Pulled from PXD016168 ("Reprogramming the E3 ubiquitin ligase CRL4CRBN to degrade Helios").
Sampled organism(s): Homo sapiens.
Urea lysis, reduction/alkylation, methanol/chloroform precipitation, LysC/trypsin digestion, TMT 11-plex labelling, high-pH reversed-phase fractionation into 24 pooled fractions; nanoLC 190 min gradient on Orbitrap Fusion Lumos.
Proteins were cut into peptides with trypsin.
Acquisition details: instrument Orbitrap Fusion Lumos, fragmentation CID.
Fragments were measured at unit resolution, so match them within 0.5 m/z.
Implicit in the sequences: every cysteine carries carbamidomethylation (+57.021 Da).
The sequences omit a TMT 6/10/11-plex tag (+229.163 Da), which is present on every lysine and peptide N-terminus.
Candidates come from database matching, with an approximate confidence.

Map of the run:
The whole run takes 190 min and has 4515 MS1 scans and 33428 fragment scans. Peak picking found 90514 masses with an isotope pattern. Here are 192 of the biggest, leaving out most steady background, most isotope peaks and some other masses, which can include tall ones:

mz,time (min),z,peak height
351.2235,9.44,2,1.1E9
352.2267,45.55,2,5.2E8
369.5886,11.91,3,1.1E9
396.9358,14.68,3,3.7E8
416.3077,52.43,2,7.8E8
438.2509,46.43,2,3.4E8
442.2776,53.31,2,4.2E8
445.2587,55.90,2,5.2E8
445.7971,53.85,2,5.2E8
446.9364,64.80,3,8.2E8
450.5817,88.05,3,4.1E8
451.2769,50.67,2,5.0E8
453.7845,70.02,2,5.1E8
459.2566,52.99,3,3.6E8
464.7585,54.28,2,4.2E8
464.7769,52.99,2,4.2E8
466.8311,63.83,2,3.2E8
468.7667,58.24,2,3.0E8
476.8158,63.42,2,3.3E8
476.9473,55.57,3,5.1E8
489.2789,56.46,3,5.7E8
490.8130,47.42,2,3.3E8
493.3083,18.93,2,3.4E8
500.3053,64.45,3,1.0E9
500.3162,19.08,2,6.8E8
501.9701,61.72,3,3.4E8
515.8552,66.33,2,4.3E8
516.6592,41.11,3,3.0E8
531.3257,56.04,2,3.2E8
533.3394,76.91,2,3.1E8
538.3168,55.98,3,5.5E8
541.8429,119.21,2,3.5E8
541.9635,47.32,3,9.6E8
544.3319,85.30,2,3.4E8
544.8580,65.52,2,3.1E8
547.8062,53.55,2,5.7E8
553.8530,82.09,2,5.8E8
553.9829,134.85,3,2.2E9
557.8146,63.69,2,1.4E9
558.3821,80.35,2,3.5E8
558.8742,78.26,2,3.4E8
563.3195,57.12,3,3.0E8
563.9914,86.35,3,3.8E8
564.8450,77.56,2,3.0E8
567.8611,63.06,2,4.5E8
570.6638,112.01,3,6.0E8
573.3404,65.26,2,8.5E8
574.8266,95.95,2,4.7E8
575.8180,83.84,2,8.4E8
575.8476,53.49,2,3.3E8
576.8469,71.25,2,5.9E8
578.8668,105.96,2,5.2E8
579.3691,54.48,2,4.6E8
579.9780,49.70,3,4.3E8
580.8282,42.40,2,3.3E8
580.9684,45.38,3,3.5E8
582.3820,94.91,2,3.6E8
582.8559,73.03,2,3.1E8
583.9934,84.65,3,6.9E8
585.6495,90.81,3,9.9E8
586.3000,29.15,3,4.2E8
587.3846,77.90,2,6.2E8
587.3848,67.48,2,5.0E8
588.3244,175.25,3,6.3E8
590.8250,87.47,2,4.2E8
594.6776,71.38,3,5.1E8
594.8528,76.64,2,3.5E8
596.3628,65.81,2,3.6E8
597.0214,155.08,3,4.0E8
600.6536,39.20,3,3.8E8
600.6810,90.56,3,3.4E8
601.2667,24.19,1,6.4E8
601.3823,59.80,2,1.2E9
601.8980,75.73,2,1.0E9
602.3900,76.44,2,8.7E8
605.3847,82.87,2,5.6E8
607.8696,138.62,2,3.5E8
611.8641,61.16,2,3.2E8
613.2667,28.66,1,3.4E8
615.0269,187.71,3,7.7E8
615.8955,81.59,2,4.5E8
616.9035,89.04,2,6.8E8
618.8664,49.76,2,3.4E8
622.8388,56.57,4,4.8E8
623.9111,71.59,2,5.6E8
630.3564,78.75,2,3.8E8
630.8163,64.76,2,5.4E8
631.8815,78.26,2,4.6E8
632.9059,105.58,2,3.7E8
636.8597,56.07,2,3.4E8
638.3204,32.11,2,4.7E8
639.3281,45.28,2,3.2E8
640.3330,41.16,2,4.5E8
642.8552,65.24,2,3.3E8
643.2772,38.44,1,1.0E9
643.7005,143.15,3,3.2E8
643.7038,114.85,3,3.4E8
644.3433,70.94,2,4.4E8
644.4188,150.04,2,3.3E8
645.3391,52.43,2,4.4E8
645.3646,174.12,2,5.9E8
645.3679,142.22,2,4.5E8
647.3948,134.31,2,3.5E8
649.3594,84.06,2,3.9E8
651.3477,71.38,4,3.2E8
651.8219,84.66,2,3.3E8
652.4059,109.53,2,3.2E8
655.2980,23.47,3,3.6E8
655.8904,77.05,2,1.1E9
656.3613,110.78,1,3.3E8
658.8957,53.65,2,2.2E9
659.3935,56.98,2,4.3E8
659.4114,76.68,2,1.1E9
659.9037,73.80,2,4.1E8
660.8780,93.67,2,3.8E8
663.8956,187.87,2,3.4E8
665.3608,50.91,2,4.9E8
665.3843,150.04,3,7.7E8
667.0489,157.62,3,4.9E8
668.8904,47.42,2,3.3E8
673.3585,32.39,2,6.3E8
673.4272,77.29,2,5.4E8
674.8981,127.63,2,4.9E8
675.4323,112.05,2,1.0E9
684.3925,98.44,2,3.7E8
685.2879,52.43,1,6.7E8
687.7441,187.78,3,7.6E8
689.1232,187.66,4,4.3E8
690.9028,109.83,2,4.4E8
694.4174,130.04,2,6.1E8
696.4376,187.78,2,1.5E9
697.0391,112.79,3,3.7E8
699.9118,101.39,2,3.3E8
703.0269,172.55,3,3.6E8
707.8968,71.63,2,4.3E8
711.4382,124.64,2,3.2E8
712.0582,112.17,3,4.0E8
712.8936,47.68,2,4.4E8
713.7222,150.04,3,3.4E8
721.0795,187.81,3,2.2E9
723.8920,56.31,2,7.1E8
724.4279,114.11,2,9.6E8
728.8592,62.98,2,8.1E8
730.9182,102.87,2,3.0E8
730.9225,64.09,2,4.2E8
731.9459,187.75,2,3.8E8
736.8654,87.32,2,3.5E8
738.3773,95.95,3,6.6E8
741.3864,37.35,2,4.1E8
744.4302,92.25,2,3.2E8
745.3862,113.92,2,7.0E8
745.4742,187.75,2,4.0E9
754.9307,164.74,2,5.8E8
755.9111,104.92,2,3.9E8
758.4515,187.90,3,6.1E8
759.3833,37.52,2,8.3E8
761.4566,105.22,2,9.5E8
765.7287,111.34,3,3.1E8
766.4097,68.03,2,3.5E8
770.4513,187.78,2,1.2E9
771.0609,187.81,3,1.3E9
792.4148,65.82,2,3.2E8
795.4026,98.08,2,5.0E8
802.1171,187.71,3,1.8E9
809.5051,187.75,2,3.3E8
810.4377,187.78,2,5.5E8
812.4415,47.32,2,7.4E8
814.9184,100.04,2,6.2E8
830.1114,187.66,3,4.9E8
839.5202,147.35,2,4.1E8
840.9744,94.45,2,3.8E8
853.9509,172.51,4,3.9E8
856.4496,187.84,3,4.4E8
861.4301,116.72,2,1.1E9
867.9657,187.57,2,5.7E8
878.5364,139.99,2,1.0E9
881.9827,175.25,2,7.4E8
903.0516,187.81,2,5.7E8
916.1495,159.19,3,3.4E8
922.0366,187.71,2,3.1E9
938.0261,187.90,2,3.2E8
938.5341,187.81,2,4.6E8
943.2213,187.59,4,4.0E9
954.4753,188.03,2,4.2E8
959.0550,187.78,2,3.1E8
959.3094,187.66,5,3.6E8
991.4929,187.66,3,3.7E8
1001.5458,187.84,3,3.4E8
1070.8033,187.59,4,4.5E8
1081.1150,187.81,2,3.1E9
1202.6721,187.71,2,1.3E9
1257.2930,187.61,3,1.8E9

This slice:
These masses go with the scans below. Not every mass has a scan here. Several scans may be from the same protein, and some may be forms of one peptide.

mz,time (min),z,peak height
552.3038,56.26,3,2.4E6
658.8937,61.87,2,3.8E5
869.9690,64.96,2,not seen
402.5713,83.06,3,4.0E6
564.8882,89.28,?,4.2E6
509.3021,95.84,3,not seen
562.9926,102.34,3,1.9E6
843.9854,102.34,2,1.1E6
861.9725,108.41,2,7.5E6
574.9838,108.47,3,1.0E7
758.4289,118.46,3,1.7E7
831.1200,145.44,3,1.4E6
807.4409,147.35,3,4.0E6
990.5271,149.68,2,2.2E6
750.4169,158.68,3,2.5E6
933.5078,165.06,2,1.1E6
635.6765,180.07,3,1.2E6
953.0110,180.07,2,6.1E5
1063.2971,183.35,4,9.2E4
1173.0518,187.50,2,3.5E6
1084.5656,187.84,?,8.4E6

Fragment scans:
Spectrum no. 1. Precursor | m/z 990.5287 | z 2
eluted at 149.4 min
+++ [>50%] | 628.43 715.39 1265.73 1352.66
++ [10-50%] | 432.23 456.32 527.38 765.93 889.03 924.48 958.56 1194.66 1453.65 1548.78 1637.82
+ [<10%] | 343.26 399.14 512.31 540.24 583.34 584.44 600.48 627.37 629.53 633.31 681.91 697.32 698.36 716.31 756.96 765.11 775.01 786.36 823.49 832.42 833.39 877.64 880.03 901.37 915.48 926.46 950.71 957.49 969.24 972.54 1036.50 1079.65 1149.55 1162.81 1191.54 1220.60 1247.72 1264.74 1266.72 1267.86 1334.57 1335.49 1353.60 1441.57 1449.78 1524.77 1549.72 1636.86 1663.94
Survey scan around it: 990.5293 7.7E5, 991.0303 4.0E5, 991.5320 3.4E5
Putative IDs:
1. ILATPPQEDAPSVDIAN (prob. 99%)
Protein: Transketolase (TKT, P29401)
Fragment assignments: 432.23: y4; 715.39: y7; 786.36: y8; 901.37: y9; 1352.66: y13; 1453.65: y14; 1524.77: y15; 1637.82: y16; 343.26: b1; 456.32: b2; 527.38: b3; 628.43: b4; 950.71: b7; 1079.65: b8; 1194.66: b9; 1265.73: b10; 1449.78: b12; 1548.78: b13; 1663.94: b14; 697.32: y7-H2O; 698.36: y7-NH3; 1334.57: y13-H2O; 1247.72: b10-H2O; 600.48: a4; 629.53: b4 13C; 716.31: y7 13C; 1266.72: b10 13C; 1335.49: y13-H2O 13C; 1353.60: y13 13C; 1549.72: b13 13C

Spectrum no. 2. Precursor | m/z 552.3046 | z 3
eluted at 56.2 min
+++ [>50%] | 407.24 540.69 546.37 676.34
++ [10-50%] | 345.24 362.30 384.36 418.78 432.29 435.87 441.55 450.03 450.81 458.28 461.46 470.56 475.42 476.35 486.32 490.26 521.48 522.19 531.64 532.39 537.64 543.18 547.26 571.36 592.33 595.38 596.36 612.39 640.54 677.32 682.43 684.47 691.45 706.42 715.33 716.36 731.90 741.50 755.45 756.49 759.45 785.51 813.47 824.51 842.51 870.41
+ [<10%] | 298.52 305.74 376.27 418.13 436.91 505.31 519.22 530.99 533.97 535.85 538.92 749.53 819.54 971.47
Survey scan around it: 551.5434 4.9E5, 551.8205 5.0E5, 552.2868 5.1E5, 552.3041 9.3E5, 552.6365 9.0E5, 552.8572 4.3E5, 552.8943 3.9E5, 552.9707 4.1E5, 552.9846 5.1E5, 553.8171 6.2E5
Putative IDs:
1. DLLLTGHEDGTVR (prob. 99%)
Protein: LLGL scribble cell polarity complex component 2 (LLGL2, Q6P1M3)
Fragment assignments: 432.29: y4; 547.26: y5; 676.34: y6; 813.47: y7; 407.24: y7^2; 870.41: y8; 435.87: y8^2; 971.47: y9; 486.32: y9^2; 345.24: b1; 458.28: b2; 571.36: b3; 684.47: b4; 785.51: b5; 842.51: b6; 490.26: b7^2; 612.39: b9^2; 691.45: b11^2; 824.51: b6-H2O; 546.37: p-H2O^3; 677.32: y6 13C

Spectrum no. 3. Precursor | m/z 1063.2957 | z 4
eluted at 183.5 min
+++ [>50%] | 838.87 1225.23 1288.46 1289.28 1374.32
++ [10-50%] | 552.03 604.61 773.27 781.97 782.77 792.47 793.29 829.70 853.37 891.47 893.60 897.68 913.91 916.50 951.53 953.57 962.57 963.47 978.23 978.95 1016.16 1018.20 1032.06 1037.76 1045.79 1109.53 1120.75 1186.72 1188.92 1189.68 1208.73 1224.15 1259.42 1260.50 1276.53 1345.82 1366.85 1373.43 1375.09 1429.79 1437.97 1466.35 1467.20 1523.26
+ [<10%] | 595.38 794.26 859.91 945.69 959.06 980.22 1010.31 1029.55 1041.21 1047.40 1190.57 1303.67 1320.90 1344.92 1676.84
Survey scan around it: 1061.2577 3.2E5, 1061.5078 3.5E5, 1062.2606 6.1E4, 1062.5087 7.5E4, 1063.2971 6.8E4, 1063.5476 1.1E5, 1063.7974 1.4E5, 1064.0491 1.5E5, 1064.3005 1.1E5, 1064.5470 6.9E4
Putative IDs:
1. QAFTDVATGSLGQGLGAACGMAYTGKYFDKASYR (prob. 90%)
Protein: Transketolase (TKT, P29401)
Fragment assignments: 897.68: y11^2; 1188.92: y16^2; 1224.15: y17^2; 1288.46: y19^2; 1344.92: y20^2; 1373.43: y21^2; 792.47: b5; 891.47: b6; 962.57: b7; 1320.90: b11; 1018.20: b19^2; 951.53: y6-NH3; 1303.67: b11-NH3; 893.60: b17-H2O^2; 1037.76: b20-H2O^2; 853.37: y5 or y19-H2O^3; 1120.75: b9 or y28^3; 793.29: b5 13C; 963.47: b7 13C

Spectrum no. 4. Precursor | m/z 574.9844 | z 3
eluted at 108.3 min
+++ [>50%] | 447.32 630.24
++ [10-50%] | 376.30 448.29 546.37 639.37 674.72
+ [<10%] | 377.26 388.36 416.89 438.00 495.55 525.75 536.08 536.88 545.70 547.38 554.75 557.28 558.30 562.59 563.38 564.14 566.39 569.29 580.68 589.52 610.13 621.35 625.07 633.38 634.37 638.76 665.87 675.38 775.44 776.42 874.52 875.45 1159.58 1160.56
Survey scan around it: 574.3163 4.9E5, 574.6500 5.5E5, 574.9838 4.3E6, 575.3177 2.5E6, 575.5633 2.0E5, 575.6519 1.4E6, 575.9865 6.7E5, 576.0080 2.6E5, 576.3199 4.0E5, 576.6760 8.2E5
Putative IDs:
1. DMEGLVDTSVAK (prob. 99%)
Protein: Tuberin (TSC2, P49815)
Fragment assignments: 376.30: y1; 447.32: y2; 546.37: y3; 775.44: b5; 874.52: b6; 438.00: b6^2; 545.70: b8^2; 589.52: b9^2; 638.76: b10^2; 674.72: b11^2; 536.88: b8-H2O^2; 630.24: b10-H2O^2; 634.37: a4; 569.29: p-H2O^3; 377.26: y1 13C; 547.38: y3 13C

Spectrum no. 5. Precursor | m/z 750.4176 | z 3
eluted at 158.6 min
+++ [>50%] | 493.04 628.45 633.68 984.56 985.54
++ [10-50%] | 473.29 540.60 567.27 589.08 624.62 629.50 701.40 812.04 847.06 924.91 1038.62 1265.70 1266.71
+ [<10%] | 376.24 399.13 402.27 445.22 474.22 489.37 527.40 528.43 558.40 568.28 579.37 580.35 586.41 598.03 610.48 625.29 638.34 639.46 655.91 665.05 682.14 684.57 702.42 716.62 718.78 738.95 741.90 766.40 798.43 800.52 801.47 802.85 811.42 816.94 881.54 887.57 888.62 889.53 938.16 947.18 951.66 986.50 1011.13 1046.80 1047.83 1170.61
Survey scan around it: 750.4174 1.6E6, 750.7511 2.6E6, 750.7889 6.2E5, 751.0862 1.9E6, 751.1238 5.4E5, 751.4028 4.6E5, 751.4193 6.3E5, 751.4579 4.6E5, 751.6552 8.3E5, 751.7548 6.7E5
Against scan 1, the neutral mass is about 269.19 Da heavier. Shared peaks include scan 1's b3, b4 and b10. Shifted by that mass: that scan's y4 to 701.40 (y6 here), y7 to 984.56 (y9 here), y9 to 1170.61 (y11 here).
Putative IDs:
1. ILATPPQEDAPSVDIANIR (prob. 99%)
Protein: Transketolase (TKT, P29401)
Fragment assignments: 402.27: y3; 473.29: y4; 586.41: y5; 701.40: y6; 800.52: y7; 887.57: y8; 984.56: y9; 493.04: y9^2; 1170.61: y11; 811.42: y15^2; 527.40: b3; 628.45: b4; 598.03: b9^2; 1265.70: b10; 633.68: b10^2; 924.91: b16^2; 610.48: b4-H2O; 589.08: b9-H2O^2; 624.62: b10-H2O^2; 766.40: b13-H2O^2 or b13-NH3^2; 474.22: y4 13C; 629.50: b4 13C; 702.42: y6 13C

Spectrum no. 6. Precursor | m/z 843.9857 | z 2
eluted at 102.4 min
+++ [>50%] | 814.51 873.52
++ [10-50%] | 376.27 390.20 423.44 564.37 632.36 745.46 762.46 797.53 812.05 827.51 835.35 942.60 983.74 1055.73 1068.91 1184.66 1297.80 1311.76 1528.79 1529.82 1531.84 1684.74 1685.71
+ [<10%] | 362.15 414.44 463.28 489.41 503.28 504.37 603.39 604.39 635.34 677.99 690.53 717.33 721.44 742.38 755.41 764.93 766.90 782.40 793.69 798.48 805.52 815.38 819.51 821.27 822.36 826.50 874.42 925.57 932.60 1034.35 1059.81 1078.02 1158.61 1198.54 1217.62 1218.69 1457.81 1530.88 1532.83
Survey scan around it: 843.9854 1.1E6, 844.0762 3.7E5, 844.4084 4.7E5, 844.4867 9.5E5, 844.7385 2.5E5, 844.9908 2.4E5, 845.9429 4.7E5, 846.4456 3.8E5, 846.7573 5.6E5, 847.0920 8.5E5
Putative IDs:
1. CLELQPNNLK (prob. 99%)
Protein: PEX5-related protein (PEX5L, Q8IYB4)
Fragment assignments: 376.27: y1; 489.41: y2; 603.39: y3; 814.51: y5; 942.60: y6; 1055.73: y7; 1184.66: y8; 1297.80: y9; 390.20: b1; 503.28: b2; 632.36: b3; 745.46: b4; 873.52: b5; 1198.54: b8; 1311.76: b9; 797.53: y5-NH3; 925.57: y6-NH3; 362.15: a1; 604.39: a3; 835.35: p-H2O^2; 798.48: y5-NH3 13C; 815.38: y5 13C; 874.42: b5 13C

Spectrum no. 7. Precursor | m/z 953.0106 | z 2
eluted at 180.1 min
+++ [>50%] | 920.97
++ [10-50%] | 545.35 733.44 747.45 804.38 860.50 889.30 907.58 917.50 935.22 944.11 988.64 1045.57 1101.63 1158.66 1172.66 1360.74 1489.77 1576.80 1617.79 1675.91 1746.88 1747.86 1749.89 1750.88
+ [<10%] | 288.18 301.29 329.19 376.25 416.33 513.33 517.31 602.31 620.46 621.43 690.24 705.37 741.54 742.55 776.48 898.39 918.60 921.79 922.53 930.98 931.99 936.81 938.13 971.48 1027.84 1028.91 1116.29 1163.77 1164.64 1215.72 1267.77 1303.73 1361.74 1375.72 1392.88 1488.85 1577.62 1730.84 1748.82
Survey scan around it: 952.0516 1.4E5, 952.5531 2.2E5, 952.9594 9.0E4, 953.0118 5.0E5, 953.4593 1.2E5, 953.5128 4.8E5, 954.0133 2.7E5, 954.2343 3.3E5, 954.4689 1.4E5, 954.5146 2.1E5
Putative IDs:
1. VSEGMALQLGCLELR (prob. 99%)
Protein: Protein-tyrosine kinase 2-beta (PTK2B, Q14289)
Fragment assignments: 288.18: y2; 690.24: y5; 747.45: y6; 860.50: y7; 988.64: y8; 1101.63: y9; 1172.66: y10; 1303.73: y11; 1360.74: y12; 1489.77: y13; 1576.80: y14; 329.19: b1; 416.33: b2; 545.35: b3; 602.31: b4; 733.44: b5; 804.38: b6; 917.50: b7; 1045.57: b8; 1158.66: b9; 1215.72: b10; 1375.72: b11; 1488.85: b12; 1617.79: b13; 1730.84: b14; 513.33: y4-NH3; 971.48: y8-NH3; 301.29: a1; 517.31: a3; 705.37: a5; 776.48: a6; 944.11: p-H2O^2; 918.60: b7 13C; 1361.74: y12 13C; 1577.62: y14 13C

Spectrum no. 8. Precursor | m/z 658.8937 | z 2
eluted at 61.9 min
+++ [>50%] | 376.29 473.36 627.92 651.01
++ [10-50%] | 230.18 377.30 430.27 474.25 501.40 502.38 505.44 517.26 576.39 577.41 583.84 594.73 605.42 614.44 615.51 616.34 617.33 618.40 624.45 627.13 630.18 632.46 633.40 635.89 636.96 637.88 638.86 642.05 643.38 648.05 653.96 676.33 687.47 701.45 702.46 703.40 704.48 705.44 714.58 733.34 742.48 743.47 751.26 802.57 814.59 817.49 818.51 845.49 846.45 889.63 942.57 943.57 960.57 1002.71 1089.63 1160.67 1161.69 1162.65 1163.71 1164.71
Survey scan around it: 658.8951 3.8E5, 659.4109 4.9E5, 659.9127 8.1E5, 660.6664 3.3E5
Putative IDs: no reliable match

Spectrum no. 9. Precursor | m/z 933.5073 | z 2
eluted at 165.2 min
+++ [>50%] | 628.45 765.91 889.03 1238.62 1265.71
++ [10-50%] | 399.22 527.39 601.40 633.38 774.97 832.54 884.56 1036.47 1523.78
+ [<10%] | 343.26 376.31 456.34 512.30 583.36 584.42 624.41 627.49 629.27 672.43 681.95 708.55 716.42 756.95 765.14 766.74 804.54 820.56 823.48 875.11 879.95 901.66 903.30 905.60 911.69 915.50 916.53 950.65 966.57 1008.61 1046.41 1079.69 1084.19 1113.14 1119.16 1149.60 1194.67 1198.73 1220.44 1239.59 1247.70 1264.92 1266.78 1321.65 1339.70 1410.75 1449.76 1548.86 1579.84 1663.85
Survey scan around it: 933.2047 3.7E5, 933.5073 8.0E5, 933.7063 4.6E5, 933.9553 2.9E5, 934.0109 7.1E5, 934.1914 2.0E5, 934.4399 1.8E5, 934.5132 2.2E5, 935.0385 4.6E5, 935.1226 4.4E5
Relative to scan 1, this peptide measures about 114.04 Da lighter. Recurring here: that scan's b4, b7, b8, b9, b10, b12, b13 and b14. Shifted by that mass: scan 1's y7 to 601.40 (y6 here), y8 to 672.43 (y7 here), y13 to 1238.62 (y12 here), y14 to 1339.70 (y13 here), y15 to 1410.75 (y14 here).
Putative IDs:
1. ILATPPQEDAPSVDIA (prob. 99%)
Protein: Transketolase (TKT, P29401)
Fragment assignments: 601.40: y6; 672.43: y7; 1238.62: y12; 1339.70: y13; 1410.75: y14; 1523.78: y15; 343.26: b1; 456.34: b2; 527.39: b3; 628.45: b4; 950.65: b7; 1079.69: b8; 1194.67: b9; 1265.71: b10; 1449.76: b12; 1548.86: b13; 1663.85: b14; 399.22: y4-H2O; 583.36: y6-H2O; 1321.65: y13-H2O; 804.54: b6-H2O; 1247.70: b10-H2O; 629.27: b4 13C; 1239.59: y12 13C; 1266.78: b10 13C

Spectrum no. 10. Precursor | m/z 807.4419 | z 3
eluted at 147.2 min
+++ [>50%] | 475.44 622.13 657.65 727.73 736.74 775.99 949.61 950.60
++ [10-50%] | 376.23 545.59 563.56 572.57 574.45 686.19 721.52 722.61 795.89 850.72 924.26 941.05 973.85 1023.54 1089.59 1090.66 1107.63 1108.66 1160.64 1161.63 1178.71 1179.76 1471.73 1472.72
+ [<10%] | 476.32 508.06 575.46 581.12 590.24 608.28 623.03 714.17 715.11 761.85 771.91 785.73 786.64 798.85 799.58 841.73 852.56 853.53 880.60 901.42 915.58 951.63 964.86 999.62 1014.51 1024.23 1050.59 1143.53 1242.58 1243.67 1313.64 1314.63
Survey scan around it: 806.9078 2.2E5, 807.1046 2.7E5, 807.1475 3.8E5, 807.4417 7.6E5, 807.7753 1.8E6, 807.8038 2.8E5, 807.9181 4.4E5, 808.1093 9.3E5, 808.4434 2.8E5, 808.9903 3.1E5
Putative IDs:
1. GHVFEESQVAGTPMFVVK (prob. 99%)
Protein: Elongation factor 2 (EEF2, P13639)
Fragment assignments: 376.23: y1; 475.44: y2; 574.45: y3; 721.52: y4; 852.56: y5; 949.61: y6; 1050.59: y7; 1107.63: y8; 1178.71: y9; 799.58: b5; 1143.53: b8; 572.57: b8^2; 1242.58: b9; 622.13: b9^2; 1313.64: b10; 657.65: b10^2; 686.19: b11^2; 1471.73: b12; 736.74: b12^2; 850.72: b14^2; 924.26: b15^2; 973.85: b16^2; 1089.59: y8-H2O; 775.99: b13-H2O^2; 476.32: y2 13C; 575.46: y3 13C

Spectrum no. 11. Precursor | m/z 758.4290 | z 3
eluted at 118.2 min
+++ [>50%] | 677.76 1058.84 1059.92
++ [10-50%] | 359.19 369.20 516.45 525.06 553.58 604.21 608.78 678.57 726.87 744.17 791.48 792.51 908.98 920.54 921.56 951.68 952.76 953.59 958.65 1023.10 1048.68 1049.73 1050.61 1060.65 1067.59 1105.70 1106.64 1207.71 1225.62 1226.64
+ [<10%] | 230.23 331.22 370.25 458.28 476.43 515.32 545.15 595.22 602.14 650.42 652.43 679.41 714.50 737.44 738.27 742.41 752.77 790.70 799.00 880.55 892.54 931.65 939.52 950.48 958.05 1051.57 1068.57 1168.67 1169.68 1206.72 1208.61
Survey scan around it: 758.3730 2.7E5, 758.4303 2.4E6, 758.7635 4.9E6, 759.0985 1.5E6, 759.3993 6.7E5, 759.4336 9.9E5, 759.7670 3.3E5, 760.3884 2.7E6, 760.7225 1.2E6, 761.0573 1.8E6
Putative IDs:
1. EVGYLEFTGPPQKPPR (prob. 99%)
Protein: Protein-tyrosine kinase 2-beta (PTK2B, Q14289)
Fragment assignments: 369.20: y3; 951.68: y6; 476.43: y6^2; 1048.68: y7; 525.06: y7^2; 1105.70: y8; 553.58: y8^2; 1206.72: y9; 677.76: y10^2; 908.98: y14^2; 958.05: y15^2; 359.19: b1; 458.28: b2; 515.32: b3; 791.48: b5; 920.54: b6; 1067.59: b7; 1168.67: b8; 1225.62: b9; 1207.71: b9-H2O; 331.22: a1; 650.42: a4; 892.54: a6; 604.21: y9^2 or b9-H2O^2; 752.77: p-H2O^3; 370.25: y3 13C; 792.51: b5 13C; 921.56: b6 13C; 1068.57: b7 13C; 1208.61: b9-H2O 13C

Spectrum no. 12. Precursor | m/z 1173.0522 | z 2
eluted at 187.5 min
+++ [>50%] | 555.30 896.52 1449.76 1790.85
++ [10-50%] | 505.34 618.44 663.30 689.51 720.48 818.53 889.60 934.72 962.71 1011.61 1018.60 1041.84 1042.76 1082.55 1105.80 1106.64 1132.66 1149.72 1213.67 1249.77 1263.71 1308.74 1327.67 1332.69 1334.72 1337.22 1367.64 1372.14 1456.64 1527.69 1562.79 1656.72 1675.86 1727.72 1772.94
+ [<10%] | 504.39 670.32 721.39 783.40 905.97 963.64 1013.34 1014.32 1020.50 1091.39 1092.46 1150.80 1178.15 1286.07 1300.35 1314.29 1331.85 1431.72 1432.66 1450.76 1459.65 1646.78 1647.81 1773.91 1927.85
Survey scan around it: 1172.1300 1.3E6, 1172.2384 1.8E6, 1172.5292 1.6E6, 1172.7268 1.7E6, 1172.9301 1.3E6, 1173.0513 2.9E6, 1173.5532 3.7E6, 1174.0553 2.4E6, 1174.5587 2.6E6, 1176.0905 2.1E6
Putative IDs:
1. TSSLAEAENMADLIDGYCR (prob. 99%)
Protein: Protein-tyrosine kinase 2-beta (PTK2B, Q14289)
Fragment assignments: 555.30: y4; 670.32: y5; 783.40: y6; 896.52: y7; 1011.61: y8; 1082.55: y9; 1213.67: y10; 1327.67: y11; 1456.64: y12; 1527.69: y13; 1656.72: y14; 1727.72: y15; 1927.85: y17; 505.34: b3; 618.44: b4; 689.51: b5; 818.53: b6; 889.60: b7; 1018.60: b8; 1132.66: b9; 1263.71: b10; 1334.72: b11; 1449.76: b12; 1562.79: b13; 1675.86: b14; 1790.85: b15; 1431.72: b12-H2O; 1772.94: b15-H2O; 1450.76: b12 13C

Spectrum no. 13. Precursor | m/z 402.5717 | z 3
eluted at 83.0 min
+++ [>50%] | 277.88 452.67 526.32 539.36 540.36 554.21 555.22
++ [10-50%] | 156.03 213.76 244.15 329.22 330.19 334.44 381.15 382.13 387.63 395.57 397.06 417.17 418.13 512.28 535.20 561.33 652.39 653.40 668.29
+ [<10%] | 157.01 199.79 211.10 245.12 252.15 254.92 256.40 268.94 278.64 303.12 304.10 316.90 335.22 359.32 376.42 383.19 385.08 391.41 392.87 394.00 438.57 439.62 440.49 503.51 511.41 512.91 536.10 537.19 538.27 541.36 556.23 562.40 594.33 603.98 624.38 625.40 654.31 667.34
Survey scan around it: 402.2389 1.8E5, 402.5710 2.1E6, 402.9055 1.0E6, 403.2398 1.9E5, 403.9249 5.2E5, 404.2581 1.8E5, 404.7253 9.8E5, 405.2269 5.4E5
Putative IDs:
1. VPLLHNFH (prob. 99%)
Protein: Squalene synthase (FDFT1, P37268)
Fragment assignments: 156.03: y1; 303.12: y2; 417.17: y3; 554.21: y4; 277.88: y4^2; 667.34: y5; 334.44: y5^2; 439.62: y7^2; 329.22: b1; 213.76: b2^2; 539.36: b3; 652.39: b4; 395.57: b5^2; 452.67: b6^2; 511.41: a3

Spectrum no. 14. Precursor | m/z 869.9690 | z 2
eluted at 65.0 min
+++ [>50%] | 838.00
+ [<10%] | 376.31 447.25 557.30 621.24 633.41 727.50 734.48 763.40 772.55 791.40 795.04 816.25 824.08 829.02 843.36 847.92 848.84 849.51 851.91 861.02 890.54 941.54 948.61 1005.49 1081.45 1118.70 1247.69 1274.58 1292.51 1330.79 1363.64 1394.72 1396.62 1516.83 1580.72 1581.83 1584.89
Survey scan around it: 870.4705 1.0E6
Relative to scan 4, this peptide measures about 15.99 Da heavier. Shared peaks include that scan's y1 and y2. Shifted by that mass: that scan's b5 to 791.40.
Putative IDs:
1. DM(ox)EGLVDTSVAK (prob. 99%)
Protein: Tuberin (TSC2, P49815)
Fragment assignments: 376.31: y1; 447.25: y2; 633.41: y4; 734.48: y5; 849.51: y6; 948.61: y7; 1118.70: y9; 791.40: b5; 1005.49: b7; 1363.64: b11; 861.02: p-H2O^2

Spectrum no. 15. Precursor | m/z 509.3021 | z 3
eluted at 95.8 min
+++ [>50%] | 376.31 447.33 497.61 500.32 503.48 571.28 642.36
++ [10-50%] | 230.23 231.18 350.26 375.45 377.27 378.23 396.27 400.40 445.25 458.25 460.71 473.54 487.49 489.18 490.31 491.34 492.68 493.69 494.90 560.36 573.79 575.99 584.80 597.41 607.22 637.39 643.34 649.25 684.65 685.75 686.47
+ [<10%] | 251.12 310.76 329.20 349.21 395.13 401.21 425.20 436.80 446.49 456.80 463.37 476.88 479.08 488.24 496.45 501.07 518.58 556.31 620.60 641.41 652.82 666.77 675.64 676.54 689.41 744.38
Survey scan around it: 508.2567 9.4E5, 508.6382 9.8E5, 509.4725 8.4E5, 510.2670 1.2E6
Putative IDs:
1. RDLFQFNK (prob. 95%)
Protein: LLGL scribble cell polarity complex component 2 (LLGL2, Q6P1M3)
Fragment assignments: 376.31: y1; 490.31: y2; 637.39: y3; 456.80: y5^2; 571.28: y7^2; 445.25: b5^2; 575.99: b7^2; 503.48: p-H2O^3; 377.27: y1 13C

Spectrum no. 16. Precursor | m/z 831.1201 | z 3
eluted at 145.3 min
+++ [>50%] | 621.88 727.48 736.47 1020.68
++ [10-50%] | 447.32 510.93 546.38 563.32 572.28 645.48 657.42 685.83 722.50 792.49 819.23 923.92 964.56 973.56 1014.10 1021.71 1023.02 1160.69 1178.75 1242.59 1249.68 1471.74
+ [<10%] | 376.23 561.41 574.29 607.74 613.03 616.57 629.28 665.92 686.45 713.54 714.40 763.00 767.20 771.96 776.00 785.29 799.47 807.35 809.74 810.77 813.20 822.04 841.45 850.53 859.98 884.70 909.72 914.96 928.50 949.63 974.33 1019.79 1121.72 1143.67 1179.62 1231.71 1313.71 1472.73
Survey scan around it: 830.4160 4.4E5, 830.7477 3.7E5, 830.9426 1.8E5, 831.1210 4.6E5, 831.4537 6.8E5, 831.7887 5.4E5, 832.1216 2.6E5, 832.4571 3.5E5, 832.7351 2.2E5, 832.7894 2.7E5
Compared with scan 10, the neutral mass is about 71.03 Da heavier. The peaks in common include scan 10's b10, b10^2, b11^2, b12, b12^2, b14^2, b15^2 and b16^2. Moved by the same mass: scan 10's y1 to 447.32 (y2 here), y2 to 546.38 (y3 here), y3 to 645.48 (y4 here), y4 to 792.49 (y5 here), y6 to 1020.68 (y7 here).
Putative IDs:
1. GHVFEESQVAGTPMFVVKA (prob. 99%)
Protein: Elongation factor 2 (EEF2, P13639)
Fragment assignments: 447.32: y2; 546.38: y3; 645.48: y4; 792.49: y5; 1020.68: y7; 510.93: y7^2; 1121.72: y8; 561.41: y8^2; 1178.75: y9; 1249.68: y10; 799.47: b5; 928.50: b6; 1143.67: b8; 572.28: b8^2; 1242.59: b9; 621.88: b9^2; 1313.71: b10; 657.42: b10^2; 685.83: b11^2; 1471.74: b12; 736.47: b12^2; 850.53: b14^2; 923.92: b15^2; 973.56: b16^2; 1023.02: b17^2; 1160.69: y9-H2O; 1231.71: y10-H2O; 665.92: y11-H2O^2; 563.32: b8-H2O^2; 727.48: b12-H2O^2; 776.00: b13-H2O^2; 841.45: b14-H2O^2; 914.96: b15-H2O^2; 964.56: b16-H2O^2; 1014.10: b17-H2O^2; 1021.71: y7 13C; 1179.62: y9 13C; 1472.73: b12 13C

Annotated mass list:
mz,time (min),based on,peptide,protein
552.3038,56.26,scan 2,DLLLTGHEDGTVR,LLGL2
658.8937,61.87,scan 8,no label,-
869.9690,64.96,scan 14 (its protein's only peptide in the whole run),DM(ox)EGLVDTSVAK,TSC2 (rests on one peptide)
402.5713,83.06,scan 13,VPLLHNFH,FDFT1
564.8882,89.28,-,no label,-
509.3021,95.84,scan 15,RDLFQFNK,LLGL2
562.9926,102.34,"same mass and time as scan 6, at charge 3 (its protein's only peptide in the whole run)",CLELQPNNLK,PEX5L (rests on one peptide)
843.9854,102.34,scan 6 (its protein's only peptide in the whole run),CLELQPNNLK,PEX5L (rests on one peptide)
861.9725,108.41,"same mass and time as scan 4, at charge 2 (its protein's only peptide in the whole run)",DMEGLVDTSVAK,TSC2 (rests on one peptide)
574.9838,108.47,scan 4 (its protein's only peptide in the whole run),DMEGLVDTSVAK,TSC2 (rests on one peptide)
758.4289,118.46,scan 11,EVGYLEFTGPPQKPPR,PTK2B
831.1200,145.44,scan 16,GHVFEESQVAGTPMFVVKA,EEF2
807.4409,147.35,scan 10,GHVFEESQVAGTPMFVVK,EEF2
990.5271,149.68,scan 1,ILATPPQEDAPSVDIAN,TKT
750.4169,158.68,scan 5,ILATPPQEDAPSVDIANIR,TKT
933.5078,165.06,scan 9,ILATPPQEDAPSVDIA,TKT
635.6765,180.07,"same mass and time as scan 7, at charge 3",VSEGMALQLGCLELR,PTK2B
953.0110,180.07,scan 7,VSEGMALQLGCLELR,PTK2B
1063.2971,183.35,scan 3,QAFTDVATGSLGQGLGAACGMAYTGKYFDKASYR,TKT
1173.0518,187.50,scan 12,TSSLAEAENMADLIDGYCR,PTK2B
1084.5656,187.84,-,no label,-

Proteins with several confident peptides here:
- Scans 1, 3, 5 and 9: 4 peptides of Transketolase (TKT, P29401). These scans cover residues 115-148 and 284-302 of its 623 residues.
- Scans 2 and 15: 2 peptides of LLGL scribble cell polarity complex component 2 (LLGL2, Q6P1M3). These scans cover residues 18-25 and 436-448 of its 1020 residues.
- Scans 7, 11 and 12: 3 peptides of Protein-tyrosine kinase 2-beta (PTK2B, Q14289). These scans cover residues 170-184, 335-353 and 846-861 of its 1009 residues.
- Scans 10 and 16: 2 peptides of Elongation factor 2 (EEF2, P13639). These scans cover residues 768-786 of its 858 residues.